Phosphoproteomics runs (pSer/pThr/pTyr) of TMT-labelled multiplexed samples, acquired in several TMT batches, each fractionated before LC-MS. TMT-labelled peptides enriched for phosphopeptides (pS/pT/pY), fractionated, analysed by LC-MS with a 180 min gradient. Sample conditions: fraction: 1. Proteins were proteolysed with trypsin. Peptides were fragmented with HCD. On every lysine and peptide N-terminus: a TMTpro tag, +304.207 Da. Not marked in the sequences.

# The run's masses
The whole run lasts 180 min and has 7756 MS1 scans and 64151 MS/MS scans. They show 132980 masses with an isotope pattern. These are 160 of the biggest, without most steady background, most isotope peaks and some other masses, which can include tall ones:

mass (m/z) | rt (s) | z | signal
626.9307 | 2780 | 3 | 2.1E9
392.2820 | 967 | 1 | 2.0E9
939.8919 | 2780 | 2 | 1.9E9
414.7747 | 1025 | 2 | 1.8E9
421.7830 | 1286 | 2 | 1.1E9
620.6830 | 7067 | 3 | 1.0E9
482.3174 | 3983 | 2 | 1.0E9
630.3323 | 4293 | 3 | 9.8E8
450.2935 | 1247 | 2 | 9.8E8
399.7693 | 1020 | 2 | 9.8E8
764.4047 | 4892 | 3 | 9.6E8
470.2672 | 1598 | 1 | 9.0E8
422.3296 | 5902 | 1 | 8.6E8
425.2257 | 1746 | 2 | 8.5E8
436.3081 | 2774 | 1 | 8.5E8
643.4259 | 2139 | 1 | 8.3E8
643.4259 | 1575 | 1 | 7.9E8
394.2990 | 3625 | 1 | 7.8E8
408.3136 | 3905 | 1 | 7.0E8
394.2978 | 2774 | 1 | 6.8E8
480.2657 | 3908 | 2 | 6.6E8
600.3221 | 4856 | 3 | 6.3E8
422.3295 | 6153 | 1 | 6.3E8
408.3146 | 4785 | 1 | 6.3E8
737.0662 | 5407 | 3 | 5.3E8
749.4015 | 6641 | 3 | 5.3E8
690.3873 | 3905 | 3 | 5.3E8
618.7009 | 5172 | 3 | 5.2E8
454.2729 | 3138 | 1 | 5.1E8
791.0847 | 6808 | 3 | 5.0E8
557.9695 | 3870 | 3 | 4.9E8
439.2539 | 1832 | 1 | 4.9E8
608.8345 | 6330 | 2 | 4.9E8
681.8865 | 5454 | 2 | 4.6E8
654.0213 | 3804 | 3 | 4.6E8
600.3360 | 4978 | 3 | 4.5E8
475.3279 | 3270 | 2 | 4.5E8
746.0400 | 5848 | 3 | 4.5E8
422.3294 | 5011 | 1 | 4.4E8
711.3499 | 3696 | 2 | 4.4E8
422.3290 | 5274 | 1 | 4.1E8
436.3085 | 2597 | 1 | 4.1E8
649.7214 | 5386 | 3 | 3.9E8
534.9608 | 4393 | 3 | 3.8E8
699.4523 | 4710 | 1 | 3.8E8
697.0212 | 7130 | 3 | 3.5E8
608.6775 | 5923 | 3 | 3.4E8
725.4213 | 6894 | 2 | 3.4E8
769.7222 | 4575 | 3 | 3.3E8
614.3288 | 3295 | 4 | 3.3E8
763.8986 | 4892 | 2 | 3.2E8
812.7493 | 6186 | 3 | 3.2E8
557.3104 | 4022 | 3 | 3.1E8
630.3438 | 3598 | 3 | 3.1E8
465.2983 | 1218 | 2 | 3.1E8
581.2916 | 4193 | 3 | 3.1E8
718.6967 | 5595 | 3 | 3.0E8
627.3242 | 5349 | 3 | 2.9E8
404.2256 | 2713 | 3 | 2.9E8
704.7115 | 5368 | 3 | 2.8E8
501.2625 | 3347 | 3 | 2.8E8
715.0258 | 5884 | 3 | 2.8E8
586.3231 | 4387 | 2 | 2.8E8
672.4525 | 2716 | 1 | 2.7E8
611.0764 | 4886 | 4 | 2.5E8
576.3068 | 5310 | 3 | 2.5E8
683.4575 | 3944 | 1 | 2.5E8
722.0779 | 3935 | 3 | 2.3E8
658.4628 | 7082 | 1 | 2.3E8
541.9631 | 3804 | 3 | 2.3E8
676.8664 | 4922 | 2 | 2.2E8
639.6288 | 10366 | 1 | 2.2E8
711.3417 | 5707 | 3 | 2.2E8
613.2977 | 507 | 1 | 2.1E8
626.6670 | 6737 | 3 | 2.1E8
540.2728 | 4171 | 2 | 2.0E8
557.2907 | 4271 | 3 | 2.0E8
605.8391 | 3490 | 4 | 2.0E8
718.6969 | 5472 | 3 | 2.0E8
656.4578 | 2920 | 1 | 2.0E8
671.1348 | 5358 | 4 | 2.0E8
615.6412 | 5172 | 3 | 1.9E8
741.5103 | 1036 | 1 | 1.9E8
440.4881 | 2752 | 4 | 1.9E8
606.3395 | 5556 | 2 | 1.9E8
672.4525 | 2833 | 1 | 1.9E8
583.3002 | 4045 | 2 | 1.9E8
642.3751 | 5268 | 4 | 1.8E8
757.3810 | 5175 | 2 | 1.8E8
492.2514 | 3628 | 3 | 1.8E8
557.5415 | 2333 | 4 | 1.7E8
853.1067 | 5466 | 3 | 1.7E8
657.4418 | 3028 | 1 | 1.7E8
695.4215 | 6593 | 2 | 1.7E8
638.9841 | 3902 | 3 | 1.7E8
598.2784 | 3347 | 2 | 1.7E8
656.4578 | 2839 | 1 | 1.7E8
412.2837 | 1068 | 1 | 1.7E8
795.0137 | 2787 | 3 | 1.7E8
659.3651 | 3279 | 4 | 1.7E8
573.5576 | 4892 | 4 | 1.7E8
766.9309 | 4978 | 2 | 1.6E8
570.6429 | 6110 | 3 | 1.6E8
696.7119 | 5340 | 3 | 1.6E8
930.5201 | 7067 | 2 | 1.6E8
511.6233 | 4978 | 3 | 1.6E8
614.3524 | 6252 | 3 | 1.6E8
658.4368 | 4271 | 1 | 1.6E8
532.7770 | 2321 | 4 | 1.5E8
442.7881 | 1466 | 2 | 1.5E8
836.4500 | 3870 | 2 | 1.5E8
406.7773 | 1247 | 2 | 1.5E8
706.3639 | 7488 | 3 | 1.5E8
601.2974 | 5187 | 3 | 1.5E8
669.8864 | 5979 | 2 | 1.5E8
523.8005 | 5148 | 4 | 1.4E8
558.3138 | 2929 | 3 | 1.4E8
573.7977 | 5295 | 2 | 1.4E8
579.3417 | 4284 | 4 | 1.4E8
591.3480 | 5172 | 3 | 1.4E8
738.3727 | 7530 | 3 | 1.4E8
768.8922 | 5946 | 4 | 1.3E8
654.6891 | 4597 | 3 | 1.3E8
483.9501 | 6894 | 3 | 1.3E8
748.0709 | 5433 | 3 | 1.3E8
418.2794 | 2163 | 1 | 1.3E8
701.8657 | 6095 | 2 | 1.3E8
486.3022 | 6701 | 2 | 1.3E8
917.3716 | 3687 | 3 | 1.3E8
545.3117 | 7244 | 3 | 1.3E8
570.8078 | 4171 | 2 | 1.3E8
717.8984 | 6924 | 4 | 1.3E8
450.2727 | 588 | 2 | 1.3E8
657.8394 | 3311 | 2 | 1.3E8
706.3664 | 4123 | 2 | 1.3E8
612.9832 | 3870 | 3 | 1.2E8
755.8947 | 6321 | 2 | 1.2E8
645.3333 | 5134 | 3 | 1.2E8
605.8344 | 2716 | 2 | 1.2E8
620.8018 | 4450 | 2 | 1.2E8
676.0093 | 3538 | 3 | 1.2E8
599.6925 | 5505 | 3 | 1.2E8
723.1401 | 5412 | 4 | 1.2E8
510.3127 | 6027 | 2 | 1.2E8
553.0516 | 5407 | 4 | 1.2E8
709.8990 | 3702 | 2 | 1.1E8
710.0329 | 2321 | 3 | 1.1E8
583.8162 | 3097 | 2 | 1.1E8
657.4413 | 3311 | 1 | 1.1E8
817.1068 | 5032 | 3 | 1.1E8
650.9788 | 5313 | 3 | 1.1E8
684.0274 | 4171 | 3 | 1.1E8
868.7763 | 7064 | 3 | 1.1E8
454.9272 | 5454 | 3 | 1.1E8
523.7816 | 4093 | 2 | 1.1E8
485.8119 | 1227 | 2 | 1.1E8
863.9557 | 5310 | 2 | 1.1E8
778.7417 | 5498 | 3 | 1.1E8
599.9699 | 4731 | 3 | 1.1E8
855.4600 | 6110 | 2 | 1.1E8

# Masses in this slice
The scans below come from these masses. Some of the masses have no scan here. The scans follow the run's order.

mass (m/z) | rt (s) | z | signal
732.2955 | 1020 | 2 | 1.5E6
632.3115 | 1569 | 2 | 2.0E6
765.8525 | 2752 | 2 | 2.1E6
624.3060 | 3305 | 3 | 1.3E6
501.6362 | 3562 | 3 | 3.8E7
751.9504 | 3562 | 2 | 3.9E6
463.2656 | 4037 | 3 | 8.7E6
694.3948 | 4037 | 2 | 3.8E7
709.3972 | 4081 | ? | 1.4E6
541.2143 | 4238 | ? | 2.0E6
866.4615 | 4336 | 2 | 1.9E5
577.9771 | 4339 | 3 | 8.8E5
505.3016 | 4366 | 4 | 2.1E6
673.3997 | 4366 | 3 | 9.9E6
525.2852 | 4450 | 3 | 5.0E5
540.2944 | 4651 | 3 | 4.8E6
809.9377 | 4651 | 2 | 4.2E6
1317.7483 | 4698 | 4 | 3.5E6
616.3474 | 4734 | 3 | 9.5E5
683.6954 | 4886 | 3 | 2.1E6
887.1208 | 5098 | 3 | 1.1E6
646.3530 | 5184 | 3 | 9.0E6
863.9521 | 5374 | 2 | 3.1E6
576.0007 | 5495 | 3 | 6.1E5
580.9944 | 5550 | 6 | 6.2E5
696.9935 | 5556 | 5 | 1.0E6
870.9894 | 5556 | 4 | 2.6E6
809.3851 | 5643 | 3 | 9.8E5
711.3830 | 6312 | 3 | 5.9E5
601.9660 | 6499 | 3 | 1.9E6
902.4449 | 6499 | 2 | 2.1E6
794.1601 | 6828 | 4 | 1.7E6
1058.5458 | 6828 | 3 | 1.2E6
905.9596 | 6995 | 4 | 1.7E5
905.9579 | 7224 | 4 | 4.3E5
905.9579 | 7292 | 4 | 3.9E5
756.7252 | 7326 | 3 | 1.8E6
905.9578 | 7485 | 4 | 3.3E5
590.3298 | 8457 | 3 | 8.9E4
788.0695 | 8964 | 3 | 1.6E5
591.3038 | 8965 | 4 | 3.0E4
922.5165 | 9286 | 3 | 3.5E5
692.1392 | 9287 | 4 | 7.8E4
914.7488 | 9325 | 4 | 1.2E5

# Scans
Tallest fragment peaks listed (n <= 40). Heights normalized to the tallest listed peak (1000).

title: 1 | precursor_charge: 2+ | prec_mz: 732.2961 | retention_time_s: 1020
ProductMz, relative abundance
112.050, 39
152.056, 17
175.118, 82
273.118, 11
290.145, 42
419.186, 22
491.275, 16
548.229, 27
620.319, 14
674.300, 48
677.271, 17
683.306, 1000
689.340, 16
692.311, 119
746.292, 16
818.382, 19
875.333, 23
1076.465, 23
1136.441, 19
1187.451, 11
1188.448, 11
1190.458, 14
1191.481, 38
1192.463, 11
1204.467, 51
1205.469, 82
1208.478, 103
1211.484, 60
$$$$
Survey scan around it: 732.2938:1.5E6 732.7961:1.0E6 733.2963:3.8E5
Call: GEES[Phospho]EEEDR (99%)
Annotation: {"y1": 175.12, "y2": 290.15, "y3": 419.19, "y4": 548.23, "y5": 677.27, "b2": 491.28, "b3": 620.32, "y2-NH3": 273.12, "y6-H3PO4": 746.29, "y7-H3PO4": 875.33, "b4-H3PO4": 689.34, "b5-H3PO4": 818.38, "b7-H3PO4": 1076.47, "b8-H3PO4": 1191.48, "prec-H3PO4^2+": 683.31}

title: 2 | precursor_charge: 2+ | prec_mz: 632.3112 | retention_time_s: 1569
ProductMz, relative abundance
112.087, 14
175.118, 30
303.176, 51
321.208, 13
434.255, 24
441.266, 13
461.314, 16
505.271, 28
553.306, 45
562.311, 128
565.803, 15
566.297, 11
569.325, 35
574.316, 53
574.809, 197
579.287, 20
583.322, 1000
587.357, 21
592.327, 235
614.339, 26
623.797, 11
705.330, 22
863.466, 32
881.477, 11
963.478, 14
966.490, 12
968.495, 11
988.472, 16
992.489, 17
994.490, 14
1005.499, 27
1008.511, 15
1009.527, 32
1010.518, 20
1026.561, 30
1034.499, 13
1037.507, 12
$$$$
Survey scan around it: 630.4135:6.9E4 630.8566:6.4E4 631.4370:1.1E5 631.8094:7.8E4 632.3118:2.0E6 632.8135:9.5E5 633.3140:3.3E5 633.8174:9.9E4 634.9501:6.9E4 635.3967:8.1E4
Call: RGS[Phospho]FEAGR (55%)
Annotation: {"y1": 175.12, "y3": 303.18, "y5": 579.29, "b1": 461.31, "y7-H3PO4": 705.33, "b3-H3PO4": 587.36, "b5-H3PO4": 863.47, "prec-H3PO4^2+": 583.32, "prec-NH3^2+": 623.80, "immonium R-NH3": 112.09}

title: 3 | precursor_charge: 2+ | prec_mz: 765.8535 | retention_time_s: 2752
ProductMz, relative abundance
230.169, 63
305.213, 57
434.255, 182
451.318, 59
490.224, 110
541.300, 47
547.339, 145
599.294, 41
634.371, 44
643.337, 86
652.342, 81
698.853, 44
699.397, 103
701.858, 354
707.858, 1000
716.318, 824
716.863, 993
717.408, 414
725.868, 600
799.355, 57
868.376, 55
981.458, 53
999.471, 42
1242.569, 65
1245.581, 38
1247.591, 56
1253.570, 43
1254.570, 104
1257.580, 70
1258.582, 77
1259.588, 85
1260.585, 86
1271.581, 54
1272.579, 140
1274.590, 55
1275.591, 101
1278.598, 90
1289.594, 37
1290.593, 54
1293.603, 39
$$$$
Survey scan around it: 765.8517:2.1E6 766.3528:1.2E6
Call: ELST[Phospho]PERGEE (98%)
Annotation: {"y4": 490.22, "y6": 716.32, "b1": 434.26, "b2": 547.34, "b3": 634.37, "b7^2+": 599.29, "y7-H3PO4": 799.36, "y9-H3PO4": 999.47, "b4-H3PO4": 717.41, "b9-H3PO4^2+": 643.34, "prec-H3PO4^2+": 716.86, "intact tag": 305.21}

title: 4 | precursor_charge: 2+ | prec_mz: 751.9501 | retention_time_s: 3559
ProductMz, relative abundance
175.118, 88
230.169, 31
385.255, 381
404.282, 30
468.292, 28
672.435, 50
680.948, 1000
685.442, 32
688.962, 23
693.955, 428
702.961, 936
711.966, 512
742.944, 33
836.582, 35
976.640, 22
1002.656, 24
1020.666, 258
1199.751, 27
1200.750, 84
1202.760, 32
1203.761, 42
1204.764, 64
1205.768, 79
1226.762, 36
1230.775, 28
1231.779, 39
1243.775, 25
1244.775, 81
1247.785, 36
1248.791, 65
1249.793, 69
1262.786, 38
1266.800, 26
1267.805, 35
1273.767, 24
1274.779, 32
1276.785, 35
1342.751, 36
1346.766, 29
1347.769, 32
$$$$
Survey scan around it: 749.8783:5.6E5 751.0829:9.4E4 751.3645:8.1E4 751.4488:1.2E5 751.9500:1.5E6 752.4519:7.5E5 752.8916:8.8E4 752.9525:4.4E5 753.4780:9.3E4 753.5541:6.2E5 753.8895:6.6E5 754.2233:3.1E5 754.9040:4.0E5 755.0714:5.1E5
Call: VKTT[Phospho]PLR (95%)
Annotation: {"y1": 175.12, "y3": 385.26, "b1": 404.28, "b2": 836.58, "y4-H3PO4": 468.29, "b4-H3PO4": 1020.67, "prec-H3PO4^2+": 702.96, "prec-H2O^2+": 742.94}

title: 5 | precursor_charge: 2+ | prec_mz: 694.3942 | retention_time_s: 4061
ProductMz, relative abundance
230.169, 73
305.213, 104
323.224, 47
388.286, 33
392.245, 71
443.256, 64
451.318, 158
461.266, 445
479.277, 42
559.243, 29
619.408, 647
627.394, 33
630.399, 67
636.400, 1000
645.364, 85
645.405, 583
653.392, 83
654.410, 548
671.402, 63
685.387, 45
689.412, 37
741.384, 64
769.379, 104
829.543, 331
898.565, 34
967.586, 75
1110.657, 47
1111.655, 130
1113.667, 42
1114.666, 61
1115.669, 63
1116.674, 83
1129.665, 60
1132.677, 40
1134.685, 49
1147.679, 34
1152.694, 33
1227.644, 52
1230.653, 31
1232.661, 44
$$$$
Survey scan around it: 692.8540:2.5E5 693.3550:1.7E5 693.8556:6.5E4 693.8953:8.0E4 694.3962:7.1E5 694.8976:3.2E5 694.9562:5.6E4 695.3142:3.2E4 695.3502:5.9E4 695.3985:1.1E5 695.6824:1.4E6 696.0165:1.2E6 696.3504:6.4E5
Call: SS[Phospho]PLPAK (85%)
Annotation: {"y1": 451.32, "y3": 619.41, "y5": 829.54, "b1": 392.25, "b2": 559.24, "b4": 769.38, "y6-H3PO4": 898.57, "b2-H3PO4": 461.27, "b4-H3PO4": 671.40, "a4": 741.38, "prec-H3PO4^2+": 645.41, "prec-H2O^2+": 685.39, "intact tag": 305.21}

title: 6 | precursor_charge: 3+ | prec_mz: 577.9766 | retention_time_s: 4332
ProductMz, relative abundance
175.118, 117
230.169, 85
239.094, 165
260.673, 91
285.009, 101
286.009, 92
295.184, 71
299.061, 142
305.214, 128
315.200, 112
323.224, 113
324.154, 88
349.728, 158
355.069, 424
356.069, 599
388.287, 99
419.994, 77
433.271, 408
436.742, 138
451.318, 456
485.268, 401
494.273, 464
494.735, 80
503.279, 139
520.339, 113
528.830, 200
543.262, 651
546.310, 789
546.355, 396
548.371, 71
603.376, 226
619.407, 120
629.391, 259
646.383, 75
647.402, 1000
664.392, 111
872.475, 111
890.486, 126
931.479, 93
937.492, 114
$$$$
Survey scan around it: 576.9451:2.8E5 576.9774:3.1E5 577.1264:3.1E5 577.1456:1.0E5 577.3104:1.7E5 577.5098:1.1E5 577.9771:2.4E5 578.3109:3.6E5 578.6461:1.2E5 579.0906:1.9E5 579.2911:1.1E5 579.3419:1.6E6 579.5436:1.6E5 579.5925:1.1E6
Call: QLTPPEGSS[Phospho]K (90%) or QLTPPEGS[Phospho]SK (5%)
Annotation for the leading candidate: {"y1": 451.32, "y6^2+": 494.74, "y7^2+": 543.26, "b1": 433.27, "b2": 546.36, "b3": 647.40, "y2-H3PO4": 520.34, "y2-H3PO4^2+": 260.67, "y4-H3PO4": 664.39, "y6-H3PO4": 890.49, "y7-H3PO4^2+": 494.27, "b3-H2O": 629.39, "a3": 619.41, "internal PPE": 324.15, "intact tag": 305.21}

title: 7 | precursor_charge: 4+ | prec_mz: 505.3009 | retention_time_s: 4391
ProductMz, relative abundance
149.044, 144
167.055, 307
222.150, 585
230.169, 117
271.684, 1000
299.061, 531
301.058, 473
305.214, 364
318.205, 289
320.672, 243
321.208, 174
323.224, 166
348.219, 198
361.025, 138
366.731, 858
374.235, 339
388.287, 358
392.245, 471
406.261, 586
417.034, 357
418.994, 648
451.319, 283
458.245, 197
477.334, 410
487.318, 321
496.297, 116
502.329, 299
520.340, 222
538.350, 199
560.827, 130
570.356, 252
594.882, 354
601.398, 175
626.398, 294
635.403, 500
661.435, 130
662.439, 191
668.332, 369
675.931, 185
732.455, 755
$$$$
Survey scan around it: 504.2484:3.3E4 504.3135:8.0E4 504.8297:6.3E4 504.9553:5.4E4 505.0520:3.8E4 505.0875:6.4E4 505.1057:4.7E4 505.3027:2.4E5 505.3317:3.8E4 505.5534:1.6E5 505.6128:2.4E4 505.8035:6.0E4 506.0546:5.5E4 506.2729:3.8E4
Call: S[Phospho]PVVSKPPSK (90%)
Annotation: {"y1": 451.32, "y2": 538.35, "y3": 635.40, "y3^2+": 318.21, "y4": 732.46, "y4^2+": 366.73, "y6^2+": 626.40, "y7^2+": 675.93, "b3": 668.33, "y2-H2O": 520.34, "b3-H3PO4": 570.36, "b6-H3PO4^2+": 594.88, "intact tag": 305.21}

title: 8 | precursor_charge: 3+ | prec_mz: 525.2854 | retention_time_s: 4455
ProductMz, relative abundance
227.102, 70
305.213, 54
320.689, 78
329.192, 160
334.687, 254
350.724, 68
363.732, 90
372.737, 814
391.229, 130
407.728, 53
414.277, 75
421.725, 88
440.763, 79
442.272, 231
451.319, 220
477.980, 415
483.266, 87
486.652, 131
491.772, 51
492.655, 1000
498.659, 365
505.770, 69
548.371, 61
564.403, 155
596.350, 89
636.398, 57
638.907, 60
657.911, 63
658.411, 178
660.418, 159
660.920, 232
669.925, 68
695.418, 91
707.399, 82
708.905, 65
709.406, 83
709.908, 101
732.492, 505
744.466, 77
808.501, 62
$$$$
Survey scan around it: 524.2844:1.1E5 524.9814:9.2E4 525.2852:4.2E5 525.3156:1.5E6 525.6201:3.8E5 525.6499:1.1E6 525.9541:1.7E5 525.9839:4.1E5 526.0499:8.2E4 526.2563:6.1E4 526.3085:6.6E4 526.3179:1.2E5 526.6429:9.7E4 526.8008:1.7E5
Call: HPEIVIAT[Phospho]PGR (95%)
Annotation: {"y3": 329.19, "b1": 442.27, "b3^2+": 334.69, "b4^2+": 391.23, "b5^2+": 440.76, "y5-H3PO4": 483.27, "y6-H3PO4": 596.35, "y7-H3PO4": 695.42, "y8-H3PO4": 808.50, "a1": 414.28, "intact tag": 305.21}

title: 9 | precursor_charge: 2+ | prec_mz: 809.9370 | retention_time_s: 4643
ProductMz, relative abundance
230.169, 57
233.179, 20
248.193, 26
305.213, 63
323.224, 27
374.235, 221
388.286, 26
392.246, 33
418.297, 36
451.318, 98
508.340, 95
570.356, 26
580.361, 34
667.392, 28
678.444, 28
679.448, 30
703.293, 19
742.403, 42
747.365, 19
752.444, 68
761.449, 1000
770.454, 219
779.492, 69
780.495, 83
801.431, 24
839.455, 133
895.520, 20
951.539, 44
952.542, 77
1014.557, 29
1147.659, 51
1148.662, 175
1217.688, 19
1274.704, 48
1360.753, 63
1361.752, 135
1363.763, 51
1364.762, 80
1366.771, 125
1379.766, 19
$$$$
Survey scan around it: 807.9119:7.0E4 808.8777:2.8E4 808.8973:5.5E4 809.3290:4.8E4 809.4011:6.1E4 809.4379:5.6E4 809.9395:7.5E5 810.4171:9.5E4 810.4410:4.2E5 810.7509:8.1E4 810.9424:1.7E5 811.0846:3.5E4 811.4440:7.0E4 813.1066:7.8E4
Call: S[Phospho]PVGDTGLGK (90%)
Annotation: {"y1": 451.32, "y2": 508.34, "y4": 678.44, "y5": 779.49, "y7": 951.54, "y9": 1147.66, "b3-H3PO4": 570.36, "b5-H3PO4": 742.40, "intact tag": 305.21}

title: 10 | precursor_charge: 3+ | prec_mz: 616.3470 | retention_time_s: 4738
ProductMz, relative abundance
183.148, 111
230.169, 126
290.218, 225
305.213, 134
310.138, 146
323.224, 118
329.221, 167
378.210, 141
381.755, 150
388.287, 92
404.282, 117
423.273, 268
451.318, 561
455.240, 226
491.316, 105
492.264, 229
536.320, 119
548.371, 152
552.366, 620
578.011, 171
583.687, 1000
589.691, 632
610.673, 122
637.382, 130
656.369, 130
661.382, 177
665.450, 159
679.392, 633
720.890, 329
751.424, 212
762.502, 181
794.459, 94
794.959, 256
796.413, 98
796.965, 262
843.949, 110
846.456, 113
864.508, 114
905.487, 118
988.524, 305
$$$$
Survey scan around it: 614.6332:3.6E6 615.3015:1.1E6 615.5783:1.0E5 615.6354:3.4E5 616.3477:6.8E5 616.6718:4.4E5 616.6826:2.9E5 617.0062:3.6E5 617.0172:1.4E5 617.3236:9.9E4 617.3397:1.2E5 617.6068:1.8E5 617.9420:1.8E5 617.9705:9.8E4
Call: IRT[Phospho]VEINGEK (98%)
Annotation: {"y1": 451.32, "y3": 637.38, "y4": 751.42, "y5": 864.51, "b3^2+": 378.21, "b5^2+": 492.26, "b3-H3PO4^2+": 329.22, "prec-H3PO4^3+": 583.69, "prec-NH3^3+": 610.67, "intact tag": 305.21}

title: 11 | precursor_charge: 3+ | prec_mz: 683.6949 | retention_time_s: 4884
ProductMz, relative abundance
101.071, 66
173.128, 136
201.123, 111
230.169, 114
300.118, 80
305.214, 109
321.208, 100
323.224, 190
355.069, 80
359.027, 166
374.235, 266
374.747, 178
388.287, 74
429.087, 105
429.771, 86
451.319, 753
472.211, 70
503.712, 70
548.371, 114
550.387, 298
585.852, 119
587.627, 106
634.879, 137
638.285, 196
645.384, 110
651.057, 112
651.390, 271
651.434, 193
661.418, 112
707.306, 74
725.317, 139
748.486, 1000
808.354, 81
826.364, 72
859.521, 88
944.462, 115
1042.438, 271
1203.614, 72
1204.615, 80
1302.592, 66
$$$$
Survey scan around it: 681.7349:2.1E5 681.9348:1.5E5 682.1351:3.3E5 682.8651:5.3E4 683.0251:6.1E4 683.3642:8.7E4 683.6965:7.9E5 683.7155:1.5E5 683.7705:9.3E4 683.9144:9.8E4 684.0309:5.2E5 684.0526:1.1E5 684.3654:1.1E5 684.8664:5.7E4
Call: S[Phospho]PSSTESLQPTVK (90%)
Annotation: {"y1": 451.32, "y2": 550.39, "y3": 651.43, "y4": 748.49, "y4^2+": 374.75, "b1": 472.21, "y5-NH3": 859.52, "y5-H2O^2+": 429.77, "b3-H2O": 638.29, "b4-H2O": 725.32, "b5-H2O": 826.36, "b7-H2O": 1042.44, "b9-H3PO4": 1203.61, "internal SL-CO": 173.13, "internal SL": 201.12, "immonium Q": 101.07, "intact tag": 305.21, "b9-H3PO4 isotope": 1204.62}

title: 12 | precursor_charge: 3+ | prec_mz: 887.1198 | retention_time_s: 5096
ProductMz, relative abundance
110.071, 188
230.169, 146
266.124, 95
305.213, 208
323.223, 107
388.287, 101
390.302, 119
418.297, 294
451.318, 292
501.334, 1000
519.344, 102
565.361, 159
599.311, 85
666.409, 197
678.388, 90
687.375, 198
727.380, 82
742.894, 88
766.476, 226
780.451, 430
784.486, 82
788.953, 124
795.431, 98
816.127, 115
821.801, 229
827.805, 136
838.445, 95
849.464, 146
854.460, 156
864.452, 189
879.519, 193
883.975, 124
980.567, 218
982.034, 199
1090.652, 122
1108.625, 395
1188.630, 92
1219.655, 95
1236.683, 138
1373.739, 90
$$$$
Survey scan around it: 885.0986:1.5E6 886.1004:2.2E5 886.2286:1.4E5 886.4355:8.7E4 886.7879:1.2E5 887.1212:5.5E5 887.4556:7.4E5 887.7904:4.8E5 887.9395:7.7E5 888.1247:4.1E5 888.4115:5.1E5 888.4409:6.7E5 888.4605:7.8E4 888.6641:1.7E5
Call: LT[Phospho]PVS[Phospho]PVQHQGATVNTNK (99%)
Annotation: {"y1": 451.32, "y2": 565.36, "y3": 666.41, "y4": 780.45, "y5": 879.52, "y6": 980.57, "y8": 1108.63, "y9": 1236.68, "y10": 1373.74, "y10^2+": 687.38, "y13^2+": 849.46, "b1": 418.30, "b2": 599.31, "b4": 795.43, "y9-NH3": 1219.66, "y11-NH3^2+": 742.89, "y14-H3PO4^2+": 883.98, "y16-H3PO4^2+": 982.03, "b2-H3PO4": 501.33, "b5-H3PO4": 864.45, "b8-H3PO4": 1188.63, "b10-H3PO4^2+": 727.38, "a1": 390.30, "prec-H3PO4^3+": 854.46, "internal QH": 266.12, "immonium H": 110.07, "intact tag": 305.21}

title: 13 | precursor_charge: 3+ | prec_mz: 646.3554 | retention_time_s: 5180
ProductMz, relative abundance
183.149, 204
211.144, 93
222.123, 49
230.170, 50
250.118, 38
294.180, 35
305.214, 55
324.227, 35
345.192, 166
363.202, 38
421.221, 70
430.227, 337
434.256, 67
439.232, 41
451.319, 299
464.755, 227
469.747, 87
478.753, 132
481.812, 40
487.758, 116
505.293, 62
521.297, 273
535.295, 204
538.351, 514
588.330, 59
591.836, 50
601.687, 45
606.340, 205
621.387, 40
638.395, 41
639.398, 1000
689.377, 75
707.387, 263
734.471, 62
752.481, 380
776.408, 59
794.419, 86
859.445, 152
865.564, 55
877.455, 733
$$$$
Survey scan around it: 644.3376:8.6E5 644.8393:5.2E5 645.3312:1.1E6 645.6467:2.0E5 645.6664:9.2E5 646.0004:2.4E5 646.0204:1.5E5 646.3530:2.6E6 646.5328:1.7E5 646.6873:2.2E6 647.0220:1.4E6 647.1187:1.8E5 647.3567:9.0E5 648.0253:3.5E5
Call: EATTST[Phospho]PLLTSK (90%) or EATTS[Phospho]TPLLTSK (5%)
Annotation for the leading candidate: {"y1": 451.32, "y2": 538.35, "y3": 639.40, "y4": 752.48, "y5": 865.56, "y6^2+": 481.81, "b1": 434.26, "b2": 505.29, "b3": 606.34, "b4": 707.39, "b5": 794.42, "y3-H2O": 621.39, "y4-H2O": 734.47, "b3-H2O": 588.33, "b4-H2O": 689.38, "b5-H2O": 776.41, "b6-H3PO4": 877.46, "internal PL-CO": 183.15, "internal PL": 211.14, "internal PLL": 324.23, "intact tag": 305.21}

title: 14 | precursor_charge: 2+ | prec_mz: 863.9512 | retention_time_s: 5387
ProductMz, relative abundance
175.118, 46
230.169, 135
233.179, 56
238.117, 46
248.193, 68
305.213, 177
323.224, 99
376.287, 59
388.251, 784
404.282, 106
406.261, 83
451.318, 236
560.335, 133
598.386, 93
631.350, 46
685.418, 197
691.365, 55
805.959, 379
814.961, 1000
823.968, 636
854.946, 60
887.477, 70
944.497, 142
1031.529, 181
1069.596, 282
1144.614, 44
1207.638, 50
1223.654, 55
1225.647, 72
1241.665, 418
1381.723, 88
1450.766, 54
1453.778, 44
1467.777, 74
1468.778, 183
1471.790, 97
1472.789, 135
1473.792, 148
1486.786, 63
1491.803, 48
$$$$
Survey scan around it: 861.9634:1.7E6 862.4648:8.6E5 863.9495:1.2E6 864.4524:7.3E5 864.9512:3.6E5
Call: T[Phospho]PLSGSDSFK (99%)
Annotation: {"y1": 451.32, "y2": 598.39, "y3": 685.42, "y5": 887.48, "y6": 944.50, "y7": 1031.53, "y8": 1144.61, "y9": 1241.67, "y9-H2O": 1223.65, "prec-H3PO4^2+": 814.96, "prec-H2O^2+": 854.95, "intact tag": 305.21}

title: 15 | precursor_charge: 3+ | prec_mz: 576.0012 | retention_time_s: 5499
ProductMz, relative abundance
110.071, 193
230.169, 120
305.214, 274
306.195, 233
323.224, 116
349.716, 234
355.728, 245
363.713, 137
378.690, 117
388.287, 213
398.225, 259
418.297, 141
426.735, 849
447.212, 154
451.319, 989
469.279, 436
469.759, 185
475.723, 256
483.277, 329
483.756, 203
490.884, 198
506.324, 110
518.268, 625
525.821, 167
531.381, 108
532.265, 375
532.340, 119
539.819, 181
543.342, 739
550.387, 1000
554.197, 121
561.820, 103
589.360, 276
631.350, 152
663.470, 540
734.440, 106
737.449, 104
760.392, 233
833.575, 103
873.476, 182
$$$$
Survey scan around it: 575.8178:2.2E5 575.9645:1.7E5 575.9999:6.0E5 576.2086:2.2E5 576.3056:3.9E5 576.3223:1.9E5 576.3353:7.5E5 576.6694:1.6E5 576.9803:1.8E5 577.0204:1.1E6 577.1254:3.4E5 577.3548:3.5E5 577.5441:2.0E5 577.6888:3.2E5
Call: LNGHS[Phospho]GLIVK (99%)
Annotation: {"y1": 451.32, "y2": 550.39, "y3": 663.47, "y5": 833.58, "b1": 418.30, "b2": 532.34, "b3": 589.36, "b4^2+": 363.71, "b5^2+": 447.21, "b6^2+": 475.72, "b7^2+": 532.27, "b5-H3PO4^2+": 398.23, "b6-H3PO4^2+": 426.74, "b7-H3PO4^2+": 483.28, "b8-H3PO4^2+": 539.82, "prec-H3PO4^3+": 543.34, "immonium H": 110.07, "intact tag": 305.21}

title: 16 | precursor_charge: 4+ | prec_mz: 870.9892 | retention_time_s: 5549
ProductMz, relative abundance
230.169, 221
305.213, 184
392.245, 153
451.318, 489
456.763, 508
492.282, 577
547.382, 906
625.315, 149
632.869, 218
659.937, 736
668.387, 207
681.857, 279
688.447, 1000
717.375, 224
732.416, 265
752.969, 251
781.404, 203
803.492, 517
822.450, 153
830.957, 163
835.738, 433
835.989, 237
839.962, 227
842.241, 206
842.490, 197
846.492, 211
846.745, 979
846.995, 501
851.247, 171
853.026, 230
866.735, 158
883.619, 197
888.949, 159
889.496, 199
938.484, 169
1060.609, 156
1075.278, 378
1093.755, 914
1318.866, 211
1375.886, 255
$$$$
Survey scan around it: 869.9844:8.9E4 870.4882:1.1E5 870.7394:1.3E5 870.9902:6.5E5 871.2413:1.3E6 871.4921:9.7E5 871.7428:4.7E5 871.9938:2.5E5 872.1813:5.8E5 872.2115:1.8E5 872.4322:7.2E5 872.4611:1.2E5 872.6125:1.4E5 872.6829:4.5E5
Call: SPRPTS[Phospho]APAIAQSQVTEGPGAPIKK (80%) or SPRPT[Phospho]SAPAIAQSQVTEGPGAPIKK (15%)
Annotation for the leading candidate: {"y1": 451.32, "y2": 883.62, "y4": 1093.76, "y4^2+": 547.38, "y7": 1318.87, "y7^2+": 659.94, "y8": 1375.89, "y8^2+": 688.45, "y9^2+": 752.97, "y10^2+": 803.49, "y11^2+": 853.03, "b1": 392.25, "b9^2+": 625.32, "b10^2+": 681.86, "b11^2+": 717.38, "b12^2+": 781.40, "b14^2+": 888.95, "b15^2+": 938.48, "b6-H3PO4^2+": 456.76, "b7-H3PO4^2+": 492.28, "b10-H3PO4^2+": 632.87, "b11-H3PO4^2+": 668.39, "b12-H3PO4^2+": 732.42, "b14-H3PO4^2+": 839.96, "b15-H3PO4^2+": 889.50, "prec-H3PO4^4+": 846.49, "prec-NH3^4+": 866.74, "intact tag": 305.21}

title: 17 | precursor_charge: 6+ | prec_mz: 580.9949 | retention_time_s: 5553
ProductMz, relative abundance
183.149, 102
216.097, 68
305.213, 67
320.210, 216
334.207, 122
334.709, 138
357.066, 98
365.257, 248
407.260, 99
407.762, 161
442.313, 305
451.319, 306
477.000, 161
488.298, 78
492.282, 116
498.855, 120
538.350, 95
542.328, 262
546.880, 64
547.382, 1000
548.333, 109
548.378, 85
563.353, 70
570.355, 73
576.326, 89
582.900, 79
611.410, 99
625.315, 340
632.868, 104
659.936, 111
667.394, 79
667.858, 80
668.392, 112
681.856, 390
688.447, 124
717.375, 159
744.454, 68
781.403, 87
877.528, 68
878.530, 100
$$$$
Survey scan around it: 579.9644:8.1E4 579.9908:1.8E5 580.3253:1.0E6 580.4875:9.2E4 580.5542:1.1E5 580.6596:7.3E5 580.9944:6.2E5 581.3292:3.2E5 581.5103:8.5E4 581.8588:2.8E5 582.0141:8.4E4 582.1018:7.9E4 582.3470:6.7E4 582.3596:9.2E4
Call: SPRPTS[Phospho]APAIAQSQVTEGPGAPIKK (50%) or S[Phospho]PRPTSAPAIAQSQVTEGPGAPIKK (35%) or SPRPT[Phospho]SAPAIAQSQVTEGPGAPIKK (15%)
Annotation for the leading candidate: {"y1": 451.32, "y2^2+": 442.31, "y3^2+": 498.86, "y4^2+": 547.38, "y4^3+": 365.26, "y5^2+": 582.90, "y6^2+": 611.41, "y7^2+": 659.94, "y8^2+": 688.45, "b9^2+": 625.32, "b10^2+": 681.86, "b11^2+": 717.38, "b12^2+": 781.40, "y9-NH3^2+": 744.45, "b7-H3PO4^2+": 492.28, "b9-H3PO4^2+": 576.33, "b10-H3PO4^2+": 632.87, "b11-H3PO4^2+": 668.39, "internal QS": 216.10, "intact tag": 305.21}

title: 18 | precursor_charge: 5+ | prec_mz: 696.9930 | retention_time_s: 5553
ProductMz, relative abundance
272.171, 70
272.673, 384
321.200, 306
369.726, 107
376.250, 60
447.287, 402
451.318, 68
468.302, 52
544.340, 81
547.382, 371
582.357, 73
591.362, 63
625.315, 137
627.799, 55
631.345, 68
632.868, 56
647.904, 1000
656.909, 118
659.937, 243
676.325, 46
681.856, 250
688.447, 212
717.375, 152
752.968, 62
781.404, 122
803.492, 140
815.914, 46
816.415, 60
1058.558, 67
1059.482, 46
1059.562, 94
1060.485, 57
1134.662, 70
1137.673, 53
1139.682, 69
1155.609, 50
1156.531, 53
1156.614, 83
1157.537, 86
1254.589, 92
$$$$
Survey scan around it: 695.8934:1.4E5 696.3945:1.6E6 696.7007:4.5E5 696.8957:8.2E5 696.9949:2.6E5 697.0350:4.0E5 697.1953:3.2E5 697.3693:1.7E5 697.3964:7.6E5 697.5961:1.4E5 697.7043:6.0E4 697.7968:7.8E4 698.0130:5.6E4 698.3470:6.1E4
Call: SPRPTS[Phospho]APAIAQSQVTEGPGAPIKK (45%) or S[Phospho]PRPTSAPAIAQSQVTEGPGAPIKK (30%) or SPRPT[Phospho]SAPAIAQSQVTEGPGAPIKK (10%)
Annotation for the leading candidate: {"y1": 451.32, "y4^2+": 547.38, "y7^2+": 659.94, "y8^2+": 688.45, "y9^2+": 752.97, "y10^2+": 803.49, "b9^2+": 625.32, "b10^2+": 681.86, "b11^2+": 717.38, "b12^2+": 781.40, "b10-H3PO4^2+": 632.87, "b13-H2O^2+": 815.91, "b13-H2O^2+ isotope": 816.42}

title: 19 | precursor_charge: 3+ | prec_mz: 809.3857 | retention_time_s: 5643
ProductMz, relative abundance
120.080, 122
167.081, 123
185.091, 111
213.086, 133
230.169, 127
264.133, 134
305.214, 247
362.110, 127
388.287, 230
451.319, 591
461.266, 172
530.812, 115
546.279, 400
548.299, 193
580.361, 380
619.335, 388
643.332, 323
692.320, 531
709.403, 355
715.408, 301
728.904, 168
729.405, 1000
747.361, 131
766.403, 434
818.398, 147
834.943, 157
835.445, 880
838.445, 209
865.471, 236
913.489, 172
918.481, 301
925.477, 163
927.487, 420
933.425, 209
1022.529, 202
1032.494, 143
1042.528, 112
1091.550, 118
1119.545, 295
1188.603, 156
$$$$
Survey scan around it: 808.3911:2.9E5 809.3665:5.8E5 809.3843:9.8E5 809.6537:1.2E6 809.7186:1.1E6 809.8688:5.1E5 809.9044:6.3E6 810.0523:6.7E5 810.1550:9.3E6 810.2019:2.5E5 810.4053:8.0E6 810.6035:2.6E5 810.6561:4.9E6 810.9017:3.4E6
Call: SS[Phospho]PPPLSGASEVDAGELGSER (75%) or S[Phospho]SPPPLSGASEVDAGELGSER (10%)
Annotation for the leading candidate: {"y7": 747.36, "y8": 818.40, "y9": 933.43, "y10": 1032.49, "b2-H3PO4": 461.27, "intact tag": 305.21}

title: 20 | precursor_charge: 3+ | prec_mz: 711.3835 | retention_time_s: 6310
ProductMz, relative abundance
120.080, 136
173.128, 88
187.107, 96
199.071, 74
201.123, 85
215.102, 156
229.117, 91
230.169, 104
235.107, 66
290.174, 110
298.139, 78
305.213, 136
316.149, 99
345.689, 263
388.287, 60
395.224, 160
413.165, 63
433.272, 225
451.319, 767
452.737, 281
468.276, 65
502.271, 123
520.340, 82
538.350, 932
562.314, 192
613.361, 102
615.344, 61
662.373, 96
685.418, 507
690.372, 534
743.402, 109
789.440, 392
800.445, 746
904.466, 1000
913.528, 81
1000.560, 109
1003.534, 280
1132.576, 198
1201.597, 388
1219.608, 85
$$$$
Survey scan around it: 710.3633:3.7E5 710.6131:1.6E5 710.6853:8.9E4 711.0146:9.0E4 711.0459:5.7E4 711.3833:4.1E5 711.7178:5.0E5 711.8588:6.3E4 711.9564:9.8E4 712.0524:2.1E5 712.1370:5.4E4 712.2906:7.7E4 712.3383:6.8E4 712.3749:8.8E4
Call: QEQVDVESIDFSK (99%)
Annotation: {"y1": 451.32, "y2": 538.35, "y3": 685.42, "y4": 800.45, "y5": 913.53, "y6": 1000.56, "b1": 433.27, "b2": 562.31, "b3": 690.37, "b4": 789.44, "b5": 904.47, "b6": 1003.53, "b7": 1132.58, "b8": 1219.61, "y2-H2O": 520.34, "b8-H2O": 1201.60, "a3": 662.37, "internal SI-CO": 173.13, "internal VD-CO": 187.11, "internal SI": 201.12, "internal VD": 215.10, "internal VE": 229.12, "internal FS": 235.11, "internal VES-H2O": 298.14, "internal VES": 316.15, "immonium F": 120.08, "intact tag": 305.21}

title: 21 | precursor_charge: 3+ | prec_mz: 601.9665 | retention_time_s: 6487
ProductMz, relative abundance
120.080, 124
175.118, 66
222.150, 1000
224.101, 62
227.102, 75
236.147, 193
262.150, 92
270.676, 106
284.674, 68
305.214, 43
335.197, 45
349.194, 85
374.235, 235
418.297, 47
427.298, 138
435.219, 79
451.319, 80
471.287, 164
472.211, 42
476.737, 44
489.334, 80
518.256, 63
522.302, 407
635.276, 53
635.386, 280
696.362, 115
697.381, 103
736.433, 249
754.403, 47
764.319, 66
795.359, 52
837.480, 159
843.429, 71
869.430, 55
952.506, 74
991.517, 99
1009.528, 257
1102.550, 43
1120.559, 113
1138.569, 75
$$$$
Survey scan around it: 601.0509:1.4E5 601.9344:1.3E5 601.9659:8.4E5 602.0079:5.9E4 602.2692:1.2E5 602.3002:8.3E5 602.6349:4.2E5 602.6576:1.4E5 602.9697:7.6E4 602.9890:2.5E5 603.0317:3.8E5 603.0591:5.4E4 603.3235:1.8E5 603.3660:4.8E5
Call: S[Phospho]PPEGDTTLFLSR (99%)
Annotation: {"y1": 175.12, "y2": 262.15, "y4": 522.30, "y5": 635.39, "y6": 736.43, "y7": 837.48, "y8": 952.51, "y9": 1009.53, "y10": 1138.57, "b1": 472.21, "b4": 795.36, "y9-H2O": 991.52, "y10-H2O": 1120.56, "b2-H3PO4": 471.29, "b4-H3PO4": 697.38, "b5-H3PO4": 754.40, "b6-H3PO4": 869.43, "internal PE": 227.10, "immonium F": 120.08, "intact tag": 305.21}

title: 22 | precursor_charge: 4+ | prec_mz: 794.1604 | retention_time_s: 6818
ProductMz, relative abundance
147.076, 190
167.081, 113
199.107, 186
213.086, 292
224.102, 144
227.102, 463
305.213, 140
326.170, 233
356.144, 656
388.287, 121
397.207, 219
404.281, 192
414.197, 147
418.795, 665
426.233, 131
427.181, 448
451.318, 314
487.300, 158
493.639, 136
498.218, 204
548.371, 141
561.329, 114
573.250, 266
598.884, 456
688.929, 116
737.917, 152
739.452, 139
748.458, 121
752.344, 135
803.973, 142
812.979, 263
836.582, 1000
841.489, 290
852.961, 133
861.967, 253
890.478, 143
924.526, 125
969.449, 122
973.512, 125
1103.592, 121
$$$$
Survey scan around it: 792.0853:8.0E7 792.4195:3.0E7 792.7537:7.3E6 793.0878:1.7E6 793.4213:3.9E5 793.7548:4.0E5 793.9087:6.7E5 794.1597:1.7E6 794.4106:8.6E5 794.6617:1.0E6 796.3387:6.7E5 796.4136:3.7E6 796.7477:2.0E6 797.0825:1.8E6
Call: VKPPPS[Phospho]PTTEGPSLQPDLAPEEAAG (90%)
Annotation: {"y2": 147.08, "y6": 573.25, "y10": 969.45, "b1": 404.28, "b2": 836.58, "b2^2+": 418.80, "b10^2+": 861.97, "b11^2+": 890.48, "b6-H3PO4^2+": 598.88, "b8-H2O^2+": 737.92, "b9-H3PO4^2+": 748.46, "b10-H3PO4^2+": 812.98, "b10-H2O^2+": 852.96, "b11-H3PO4^2+": 841.49, "b13-H2O^2+": 973.51, "internal PT": 199.11, "internal PD": 213.09, "internal PE": 227.10, "internal PDL": 326.17, "internal PEE": 356.14, "internal PDLA": 397.21, "internal PSLQ": 426.23, "internal APEE": 427.18, "internal PEEAA": 498.22, "intact tag": 305.21}

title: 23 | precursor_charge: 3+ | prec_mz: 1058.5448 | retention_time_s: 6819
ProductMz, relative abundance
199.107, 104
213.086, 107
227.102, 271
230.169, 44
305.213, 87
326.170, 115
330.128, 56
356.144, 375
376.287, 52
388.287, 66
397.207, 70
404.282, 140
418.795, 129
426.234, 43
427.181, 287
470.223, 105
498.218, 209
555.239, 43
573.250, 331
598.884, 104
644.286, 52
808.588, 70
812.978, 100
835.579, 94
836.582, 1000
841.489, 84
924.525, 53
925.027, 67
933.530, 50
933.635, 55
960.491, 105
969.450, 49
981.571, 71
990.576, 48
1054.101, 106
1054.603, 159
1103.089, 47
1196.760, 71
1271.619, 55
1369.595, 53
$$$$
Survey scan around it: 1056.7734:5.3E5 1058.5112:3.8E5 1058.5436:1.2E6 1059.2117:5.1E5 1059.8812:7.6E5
Same neutral mass as scan 22, in a different charge state and at about the same time. The peaks in common include that scan's b1, b2, b2^2+, y6 and y10.
Call: VKPPPS[Phospho]PTTEGPSLQPDLAPEEAAG (90%)
Annotation: {"y6": 573.25, "y7": 644.29, "y10": 969.45, "b1": 404.28, "b2": 836.58, "b2^2+": 418.80, "b3": 933.64, "b15^2+": 1103.09, "y6-H2O": 555.24, "b6-H3PO4": 1196.76, "b6-H3PO4^2+": 598.88, "b10-H3PO4^2+": 812.98, "b11-H3PO4^2+": 841.49, "b13-H3PO4^2+": 933.53, "b15-H3PO4^2+": 1054.10, "a1": 376.29, "a2": 808.59, "internal PT": 199.11, "internal PD": 213.09, "internal PE": 227.10, "internal PDL": 326.17, "internal EEA": 330.13, "internal PEE": 356.14, "internal PDLA": 397.21, "internal PSLQ": 426.23, "internal APEE": 427.18, "internal PEEAA": 498.22, "intact tag": 305.21, "b15-H3PO4^2+ isotope": 1054.60}

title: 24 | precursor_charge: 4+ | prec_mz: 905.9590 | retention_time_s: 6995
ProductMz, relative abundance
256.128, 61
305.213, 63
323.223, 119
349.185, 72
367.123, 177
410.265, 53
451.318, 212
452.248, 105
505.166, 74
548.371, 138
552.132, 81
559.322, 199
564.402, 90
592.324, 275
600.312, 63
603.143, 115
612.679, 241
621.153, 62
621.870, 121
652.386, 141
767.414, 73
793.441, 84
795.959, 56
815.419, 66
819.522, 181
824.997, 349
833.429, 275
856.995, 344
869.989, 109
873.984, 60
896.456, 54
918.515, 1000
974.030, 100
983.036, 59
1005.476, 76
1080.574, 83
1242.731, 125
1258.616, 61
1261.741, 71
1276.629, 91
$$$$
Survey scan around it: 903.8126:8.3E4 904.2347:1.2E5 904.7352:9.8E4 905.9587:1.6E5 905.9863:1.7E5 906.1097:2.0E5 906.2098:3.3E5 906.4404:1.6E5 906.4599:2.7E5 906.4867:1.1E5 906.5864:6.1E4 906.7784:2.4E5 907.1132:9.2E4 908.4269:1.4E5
Call: SAEPGSPGTSTPPLPAT[Phospho]PPAT[Phospho]PPAASPSALK (70%)
Annotation: {"y1": 451.32, "y2": 564.40, "y5": 819.52, "y5^2+": 410.27, "y10": 1242.73, "y10^2+": 621.87, "b3": 592.32, "b6": 833.43, "b11": 1276.63, "y14-H3PO4^2+": 795.96, "b6-H2O": 815.42, "b11-H2O": 1258.62, "internal PGT": 256.13, "intact tag": 305.21}

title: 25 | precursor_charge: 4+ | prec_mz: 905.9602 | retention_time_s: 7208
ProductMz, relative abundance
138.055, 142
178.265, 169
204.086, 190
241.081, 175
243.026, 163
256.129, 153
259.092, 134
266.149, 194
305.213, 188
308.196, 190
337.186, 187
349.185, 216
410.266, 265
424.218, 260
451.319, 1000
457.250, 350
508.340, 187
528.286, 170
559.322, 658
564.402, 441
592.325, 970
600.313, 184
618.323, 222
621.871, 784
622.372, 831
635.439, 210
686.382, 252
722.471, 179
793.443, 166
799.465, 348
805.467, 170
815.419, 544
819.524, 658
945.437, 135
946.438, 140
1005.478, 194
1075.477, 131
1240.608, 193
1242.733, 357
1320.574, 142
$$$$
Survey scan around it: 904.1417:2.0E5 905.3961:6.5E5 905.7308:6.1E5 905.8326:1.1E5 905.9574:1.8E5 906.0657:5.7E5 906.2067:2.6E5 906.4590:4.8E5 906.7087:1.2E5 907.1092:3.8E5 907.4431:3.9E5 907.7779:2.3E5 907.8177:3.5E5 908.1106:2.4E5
Call: SAEPGS[Phospho]PGTST[Phospho]PPLPATPPATPPAASPSALK (30%) or SAEPGS[Phospho]PGTSTPPLPAT[Phospho]PPATPPAASPSALK (25%) or SAEPGS[Phospho]PGTS[Phospho]TPPLPATPPATPPAASPSALK (15%) or SAEPGS[Phospho]PGT[Phospho]STPPLPATPPATPPAASPSALK (10%)
Annotation for the leading candidate: {"y1": 451.32, "y2": 564.40, "y3": 635.44, "y4": 722.47, "y5": 819.52, "y5^2+": 410.27, "y10": 1242.73, "y10^2+": 621.87, "b3": 592.33, "b6-H3PO4": 815.42, "internal PGT": 256.13, "internal PPA": 266.15, "internal PPL": 308.20, "internal PPAA": 337.19, "internal PPAAS": 424.22, "intact tag": 305.21, "y10^2+ isotope": 622.37}

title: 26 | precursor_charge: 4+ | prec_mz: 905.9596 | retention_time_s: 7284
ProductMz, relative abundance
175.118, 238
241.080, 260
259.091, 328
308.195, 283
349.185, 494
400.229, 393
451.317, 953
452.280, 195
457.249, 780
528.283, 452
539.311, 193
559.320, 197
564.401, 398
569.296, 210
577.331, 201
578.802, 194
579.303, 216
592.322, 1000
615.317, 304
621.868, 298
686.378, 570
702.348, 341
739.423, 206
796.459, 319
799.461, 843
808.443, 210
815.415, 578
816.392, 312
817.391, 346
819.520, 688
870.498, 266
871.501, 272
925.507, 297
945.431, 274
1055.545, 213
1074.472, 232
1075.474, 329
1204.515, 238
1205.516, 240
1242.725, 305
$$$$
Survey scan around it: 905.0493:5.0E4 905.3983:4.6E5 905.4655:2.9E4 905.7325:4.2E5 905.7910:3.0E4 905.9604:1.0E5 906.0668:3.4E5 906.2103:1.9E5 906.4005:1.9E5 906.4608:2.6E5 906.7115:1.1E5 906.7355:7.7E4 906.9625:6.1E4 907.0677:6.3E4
Call: SAEPGS[Phospho]PGTST[Phospho]PPLPATPPATPPAASPSALK (20%) or SAEPGS[Phospho]PGTSTPPLPAT[Phospho]PPATPPAASPSALK (15%) or SAEPGS[Phospho]PGTS[Phospho]TPPLPATPPATPPAASPSALK (5%) or SAEPGS[Phospho]PGTSTPPLPATPPAT[Phospho]PPAASPSALK (5%)
Annotation for the leading candidate: {"y1": 451.32, "y2": 564.40, "y5": 819.52, "y10": 1242.73, "y10^2+": 621.87, "b3": 592.32, "b6-H3PO4": 815.42, "internal PPL": 308.20, "internal PPLPAT": 577.33}

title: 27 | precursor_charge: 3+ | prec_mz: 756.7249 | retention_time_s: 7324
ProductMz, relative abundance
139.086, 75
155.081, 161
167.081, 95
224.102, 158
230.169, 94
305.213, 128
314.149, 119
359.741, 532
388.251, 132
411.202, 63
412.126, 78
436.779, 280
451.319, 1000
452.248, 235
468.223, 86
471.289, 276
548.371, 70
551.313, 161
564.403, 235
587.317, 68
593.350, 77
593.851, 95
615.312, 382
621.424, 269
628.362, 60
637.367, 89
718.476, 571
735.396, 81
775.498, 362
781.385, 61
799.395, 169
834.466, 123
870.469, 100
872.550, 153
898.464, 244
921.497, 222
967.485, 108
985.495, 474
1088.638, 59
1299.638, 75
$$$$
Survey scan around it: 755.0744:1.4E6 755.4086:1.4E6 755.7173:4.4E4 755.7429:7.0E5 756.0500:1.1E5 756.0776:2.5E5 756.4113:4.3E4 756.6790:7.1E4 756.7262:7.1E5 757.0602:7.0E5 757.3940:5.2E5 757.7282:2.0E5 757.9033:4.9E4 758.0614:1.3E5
Call: M[Oxidation]YPSVSPFS[Phospho]PGPGIK (98%)
Annotation: {"y1": 451.32, "y2": 564.40, "y3": 621.42, "y4": 718.48, "y4^2+": 359.74, "y5": 775.50, "y5^2+": 388.25, "y6": 872.55, "y6^2+": 436.78, "b1": 452.25, "b2": 615.31, "b4": 799.40, "b5": 898.46, "b6": 985.50, "y7-H3PO4^2+": 471.29, "y8-H3PO4": 1088.64, "y9-H3PO4^2+": 593.35, "b2-CH4SO": 551.31, "b4-CH4SO": 735.40, "b4-H2O": 781.39, "b5-CH4SO": 834.47, "b6-CH4SO": 921.50, "b6-H2O": 967.49, "a2": 587.32, "a5": 870.47, "internal PG": 155.08, "internal PFS[Phospho]": 412.13, "intact tag": 305.21, "y9-H3PO4^2+ isotope": 593.85}

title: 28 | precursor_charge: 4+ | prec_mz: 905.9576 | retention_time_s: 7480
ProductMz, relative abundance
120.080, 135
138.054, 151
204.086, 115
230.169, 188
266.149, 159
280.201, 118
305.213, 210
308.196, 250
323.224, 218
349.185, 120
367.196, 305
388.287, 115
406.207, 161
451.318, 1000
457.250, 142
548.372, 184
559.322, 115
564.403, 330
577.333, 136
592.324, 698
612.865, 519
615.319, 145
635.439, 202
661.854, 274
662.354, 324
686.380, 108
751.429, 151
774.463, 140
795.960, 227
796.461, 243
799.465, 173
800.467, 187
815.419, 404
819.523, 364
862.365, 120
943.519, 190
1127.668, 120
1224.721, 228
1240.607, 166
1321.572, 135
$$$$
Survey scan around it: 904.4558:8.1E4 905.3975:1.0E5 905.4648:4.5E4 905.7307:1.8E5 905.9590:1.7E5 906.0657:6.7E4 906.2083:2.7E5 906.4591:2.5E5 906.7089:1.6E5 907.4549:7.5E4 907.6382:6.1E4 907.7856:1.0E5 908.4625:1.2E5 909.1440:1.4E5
Call: SAEPGS[Phospho]PGTSTPPLPATPPATPPAAS[Phospho]PSALK (75%)
Annotation: {"y1": 451.32, "y2": 564.40, "y3": 635.44, "y5": 819.52, "y10^2+": 661.85, "b3": 592.32, "y9-H3PO4": 1127.67, "y10-H3PO4": 1224.72, "y10-H3PO4^2+": 612.87, "y14-H3PO4^2+": 795.96, "b6-H3PO4": 815.42, "internal PPA": 266.15, "internal PPL": 308.20, "internal PATP": 367.20, "internal PPLPAT": 577.33, "intact tag": 305.21, "y10^2+ isotope": 662.35, "y14-H3PO4^2+ isotope": 796.46}

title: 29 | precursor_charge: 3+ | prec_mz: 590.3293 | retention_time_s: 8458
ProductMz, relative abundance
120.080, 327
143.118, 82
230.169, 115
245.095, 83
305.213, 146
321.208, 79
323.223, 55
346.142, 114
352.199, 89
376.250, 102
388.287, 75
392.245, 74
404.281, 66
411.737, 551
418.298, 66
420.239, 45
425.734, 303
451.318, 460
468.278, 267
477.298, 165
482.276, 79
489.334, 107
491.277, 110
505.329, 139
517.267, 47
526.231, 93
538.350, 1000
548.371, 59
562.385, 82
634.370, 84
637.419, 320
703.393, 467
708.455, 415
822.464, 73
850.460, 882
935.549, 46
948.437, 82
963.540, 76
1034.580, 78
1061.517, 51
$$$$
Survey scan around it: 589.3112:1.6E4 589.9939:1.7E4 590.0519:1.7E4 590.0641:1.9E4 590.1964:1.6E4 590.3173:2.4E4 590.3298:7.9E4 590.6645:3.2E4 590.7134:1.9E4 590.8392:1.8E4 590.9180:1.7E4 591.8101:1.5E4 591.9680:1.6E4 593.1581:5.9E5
Call: SLES[Phospho]FIAVSK (99%)
Annotation: {"y1": 451.32, "y2": 538.35, "y3": 637.42, "y4": 708.46, "b1": 392.25, "b2": 505.33, "b3": 634.37, "b5": 948.44, "b6": 1061.52, "b4-H3PO4": 703.39, "b5-H3PO4": 850.46, "b6-H3PO4": 963.54, "b7-H3PO4": 1034.58, "immonium F": 120.08, "intact tag": 305.21}

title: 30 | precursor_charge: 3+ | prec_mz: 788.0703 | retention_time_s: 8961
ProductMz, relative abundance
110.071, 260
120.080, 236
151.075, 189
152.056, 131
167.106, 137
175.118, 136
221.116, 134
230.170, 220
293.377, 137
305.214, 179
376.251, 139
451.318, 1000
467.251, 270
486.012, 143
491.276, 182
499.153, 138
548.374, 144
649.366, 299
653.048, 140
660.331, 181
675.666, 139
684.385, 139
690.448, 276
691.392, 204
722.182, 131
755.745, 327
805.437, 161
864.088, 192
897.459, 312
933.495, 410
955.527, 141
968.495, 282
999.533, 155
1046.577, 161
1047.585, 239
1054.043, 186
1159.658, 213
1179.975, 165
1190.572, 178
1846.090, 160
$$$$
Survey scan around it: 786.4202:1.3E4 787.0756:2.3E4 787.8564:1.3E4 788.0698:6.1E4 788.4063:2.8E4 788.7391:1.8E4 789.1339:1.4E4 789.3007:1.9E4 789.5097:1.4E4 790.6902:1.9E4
Call: ADTVNQILHAFDDS[Phospho]K (99%)
Annotation: {"y1": 451.32, "b1": 376.25, "b2": 491.28, "b4": 691.39, "b5": 805.44, "b6": 933.50, "b7": 1046.58, "b8": 1159.66, "b10^2+": 684.39, "y5-H3PO4": 897.46, "y6-H3PO4": 968.50, "immonium H": 110.07, "immonium F": 120.08, "intact tag": 305.21}

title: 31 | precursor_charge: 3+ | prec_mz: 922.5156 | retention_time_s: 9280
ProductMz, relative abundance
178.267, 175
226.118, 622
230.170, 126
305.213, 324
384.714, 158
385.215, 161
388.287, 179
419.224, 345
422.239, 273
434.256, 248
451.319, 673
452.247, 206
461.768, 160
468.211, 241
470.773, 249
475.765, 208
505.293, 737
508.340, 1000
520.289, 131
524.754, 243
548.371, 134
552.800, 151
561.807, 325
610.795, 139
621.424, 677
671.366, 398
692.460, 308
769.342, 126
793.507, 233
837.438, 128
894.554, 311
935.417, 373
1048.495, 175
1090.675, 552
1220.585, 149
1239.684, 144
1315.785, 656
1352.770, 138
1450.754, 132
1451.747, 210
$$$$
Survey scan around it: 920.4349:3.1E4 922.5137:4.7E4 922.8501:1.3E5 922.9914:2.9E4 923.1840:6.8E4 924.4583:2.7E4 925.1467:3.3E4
Call: EAPS[Phospho]PSIATVLPQPVTTALGK (98%)
Annotation: {"y1": 451.32, "y2": 508.34, "y3": 621.42, "y4": 692.46, "y5": 793.51, "y6": 894.55, "y8": 1090.68, "y10": 1315.79, "b1": 434.26, "b2": 505.29, "b4": 769.34, "b11": 1450.75, "b4-H3PO4": 671.37, "b6-H2O": 935.42, "b7-H2O": 1048.50, "b9-H2O": 1220.59, "b10-H3PO4": 1239.68, "b11-H3PO4": 1352.77, "internal PQ": 226.12, "internal PQPV": 422.24, "intact tag": 305.21, "b11 isotope": 1451.75}

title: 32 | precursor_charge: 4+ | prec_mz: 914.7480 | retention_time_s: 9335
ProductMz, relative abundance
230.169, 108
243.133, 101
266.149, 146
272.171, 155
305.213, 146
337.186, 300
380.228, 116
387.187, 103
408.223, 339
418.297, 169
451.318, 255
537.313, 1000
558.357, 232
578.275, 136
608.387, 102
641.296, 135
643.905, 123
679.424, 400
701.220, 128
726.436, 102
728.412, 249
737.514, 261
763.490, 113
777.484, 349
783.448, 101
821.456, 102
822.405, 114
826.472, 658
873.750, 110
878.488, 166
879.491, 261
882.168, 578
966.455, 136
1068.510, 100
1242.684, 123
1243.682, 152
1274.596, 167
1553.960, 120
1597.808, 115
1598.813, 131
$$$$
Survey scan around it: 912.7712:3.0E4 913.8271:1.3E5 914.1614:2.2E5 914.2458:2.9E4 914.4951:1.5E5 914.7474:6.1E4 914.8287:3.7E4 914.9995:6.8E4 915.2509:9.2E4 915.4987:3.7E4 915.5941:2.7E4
Call: KPAAGLS[Phospho]AAPVPPAAAPLLDFSSDSVPPAPR (80%)
Annotation: {"y2": 272.17, "y5": 537.31, "y12": 1274.60, "y15": 1597.81, "b1": 737.51, "b9^2+": 728.41, "b11^2+": 826.47, "b7-H3PO4^2+": 608.39, "b8-H3PO4^2+": 643.91, "b9-H3PO4^2+": 679.42, "b11-H3PO4": 1553.96, "b11-H3PO4^2+": 777.48, "internal PPA": 266.15, "internal PPAA": 337.19, "internal PPAAA": 408.22, "intact tag": 305.21, "y15 isotope": 1598.81}

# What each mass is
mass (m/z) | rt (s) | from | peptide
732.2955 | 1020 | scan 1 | GEES[Phospho]EEEDR
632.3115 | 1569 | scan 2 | RGS[Phospho]FEAGR (uncertain)
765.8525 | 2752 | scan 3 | ELST[Phospho]PERGEE
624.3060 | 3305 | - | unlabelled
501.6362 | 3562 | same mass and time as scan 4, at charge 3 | VKTT[Phospho]PLR
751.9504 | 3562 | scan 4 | VKTT[Phospho]PLR
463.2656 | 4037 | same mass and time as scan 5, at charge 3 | SS[Phospho]PLPAK
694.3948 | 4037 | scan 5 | SS[Phospho]PLPAK
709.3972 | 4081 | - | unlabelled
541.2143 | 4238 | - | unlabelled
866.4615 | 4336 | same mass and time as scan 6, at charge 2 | QLTPPEGSS[Phospho]K (site uncertain)
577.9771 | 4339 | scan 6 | QLTPPEGSS[Phospho]K (site uncertain)
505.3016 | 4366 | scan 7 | S[Phospho]PVVSKPPSK
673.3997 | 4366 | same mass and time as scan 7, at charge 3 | S[Phospho]PVVSKPPSK
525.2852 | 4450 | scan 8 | HPEIVIAT[Phospho]PGR
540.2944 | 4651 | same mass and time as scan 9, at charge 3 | S[Phospho]PVGDTGLGK
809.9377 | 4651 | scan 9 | S[Phospho]PVGDTGLGK
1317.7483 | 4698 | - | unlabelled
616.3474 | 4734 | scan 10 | IRT[Phospho]VEINGEK
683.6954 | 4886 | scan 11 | S[Phospho]PSSTESLQPTVK
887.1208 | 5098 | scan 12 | LT[Phospho]PVS[Phospho]PVQHQGATVNTNK
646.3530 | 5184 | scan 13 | EATTST[Phospho]PLLTSK (site uncertain)
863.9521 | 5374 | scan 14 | T[Phospho]PLSGSDSFK
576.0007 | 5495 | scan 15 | LNGHS[Phospho]GLIVK
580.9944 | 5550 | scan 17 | SPRPTS[Phospho]APAIAQSQVTEGPGAPIKK (site uncertain)
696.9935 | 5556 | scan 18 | SPRPTS[Phospho]APAIAQSQVTEGPGAPIKK (site uncertain)
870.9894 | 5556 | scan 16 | SPRPTS[Phospho]APAIAQSQVTEGPGAPIKK (site uncertain)
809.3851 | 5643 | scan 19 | SS[Phospho]PPPLSGASEVDAGELGSER (site uncertain)
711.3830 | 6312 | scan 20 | QEQVDVESIDFSK
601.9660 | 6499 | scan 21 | S[Phospho]PPEGDTTLFLSR
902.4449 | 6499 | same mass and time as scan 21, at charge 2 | S[Phospho]PPEGDTTLFLSR
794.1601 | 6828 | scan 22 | VKPPPS[Phospho]PTTEGPSLQPDLAPEEAAG
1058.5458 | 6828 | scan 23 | VKPPPS[Phospho]PTTEGPSLQPDLAPEEAAG
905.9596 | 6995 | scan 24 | SAEPGSPGTSTPPLPAT[Phospho]PPAT[Phospho]PPAASPSALK (uncertain)
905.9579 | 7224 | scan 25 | SAEPGS[Phospho]PGTST[Phospho]PPLPATPPATPPAASPSALK (only a guess)
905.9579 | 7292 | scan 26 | SAEPGS[Phospho]PGTST[Phospho]PPLPATPPATPPAASPSALK (only a guess)
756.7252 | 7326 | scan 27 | M[Oxidation]YPSVSPFS[Phospho]PGPGIK
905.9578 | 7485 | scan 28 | SAEPGS[Phospho]PGTSTPPLPATPPATPPAAS[Phospho]PSALK (uncertain)
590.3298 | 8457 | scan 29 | SLES[Phospho]FIAVSK
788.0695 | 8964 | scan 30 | ADTVNQILHAFDDS[Phospho]K
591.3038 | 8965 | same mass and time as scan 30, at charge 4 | ADTVNQILHAFDDS[Phospho]K
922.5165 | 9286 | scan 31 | EAPS[Phospho]PSIATVLPQPVTTALGK
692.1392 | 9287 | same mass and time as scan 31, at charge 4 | EAPS[Phospho]PSIATVLPQPVTTALGK
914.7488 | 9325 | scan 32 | KPAAGLS[Phospho]AAPVPPAAAPLLDFSSDSVPPAPR (uncertain)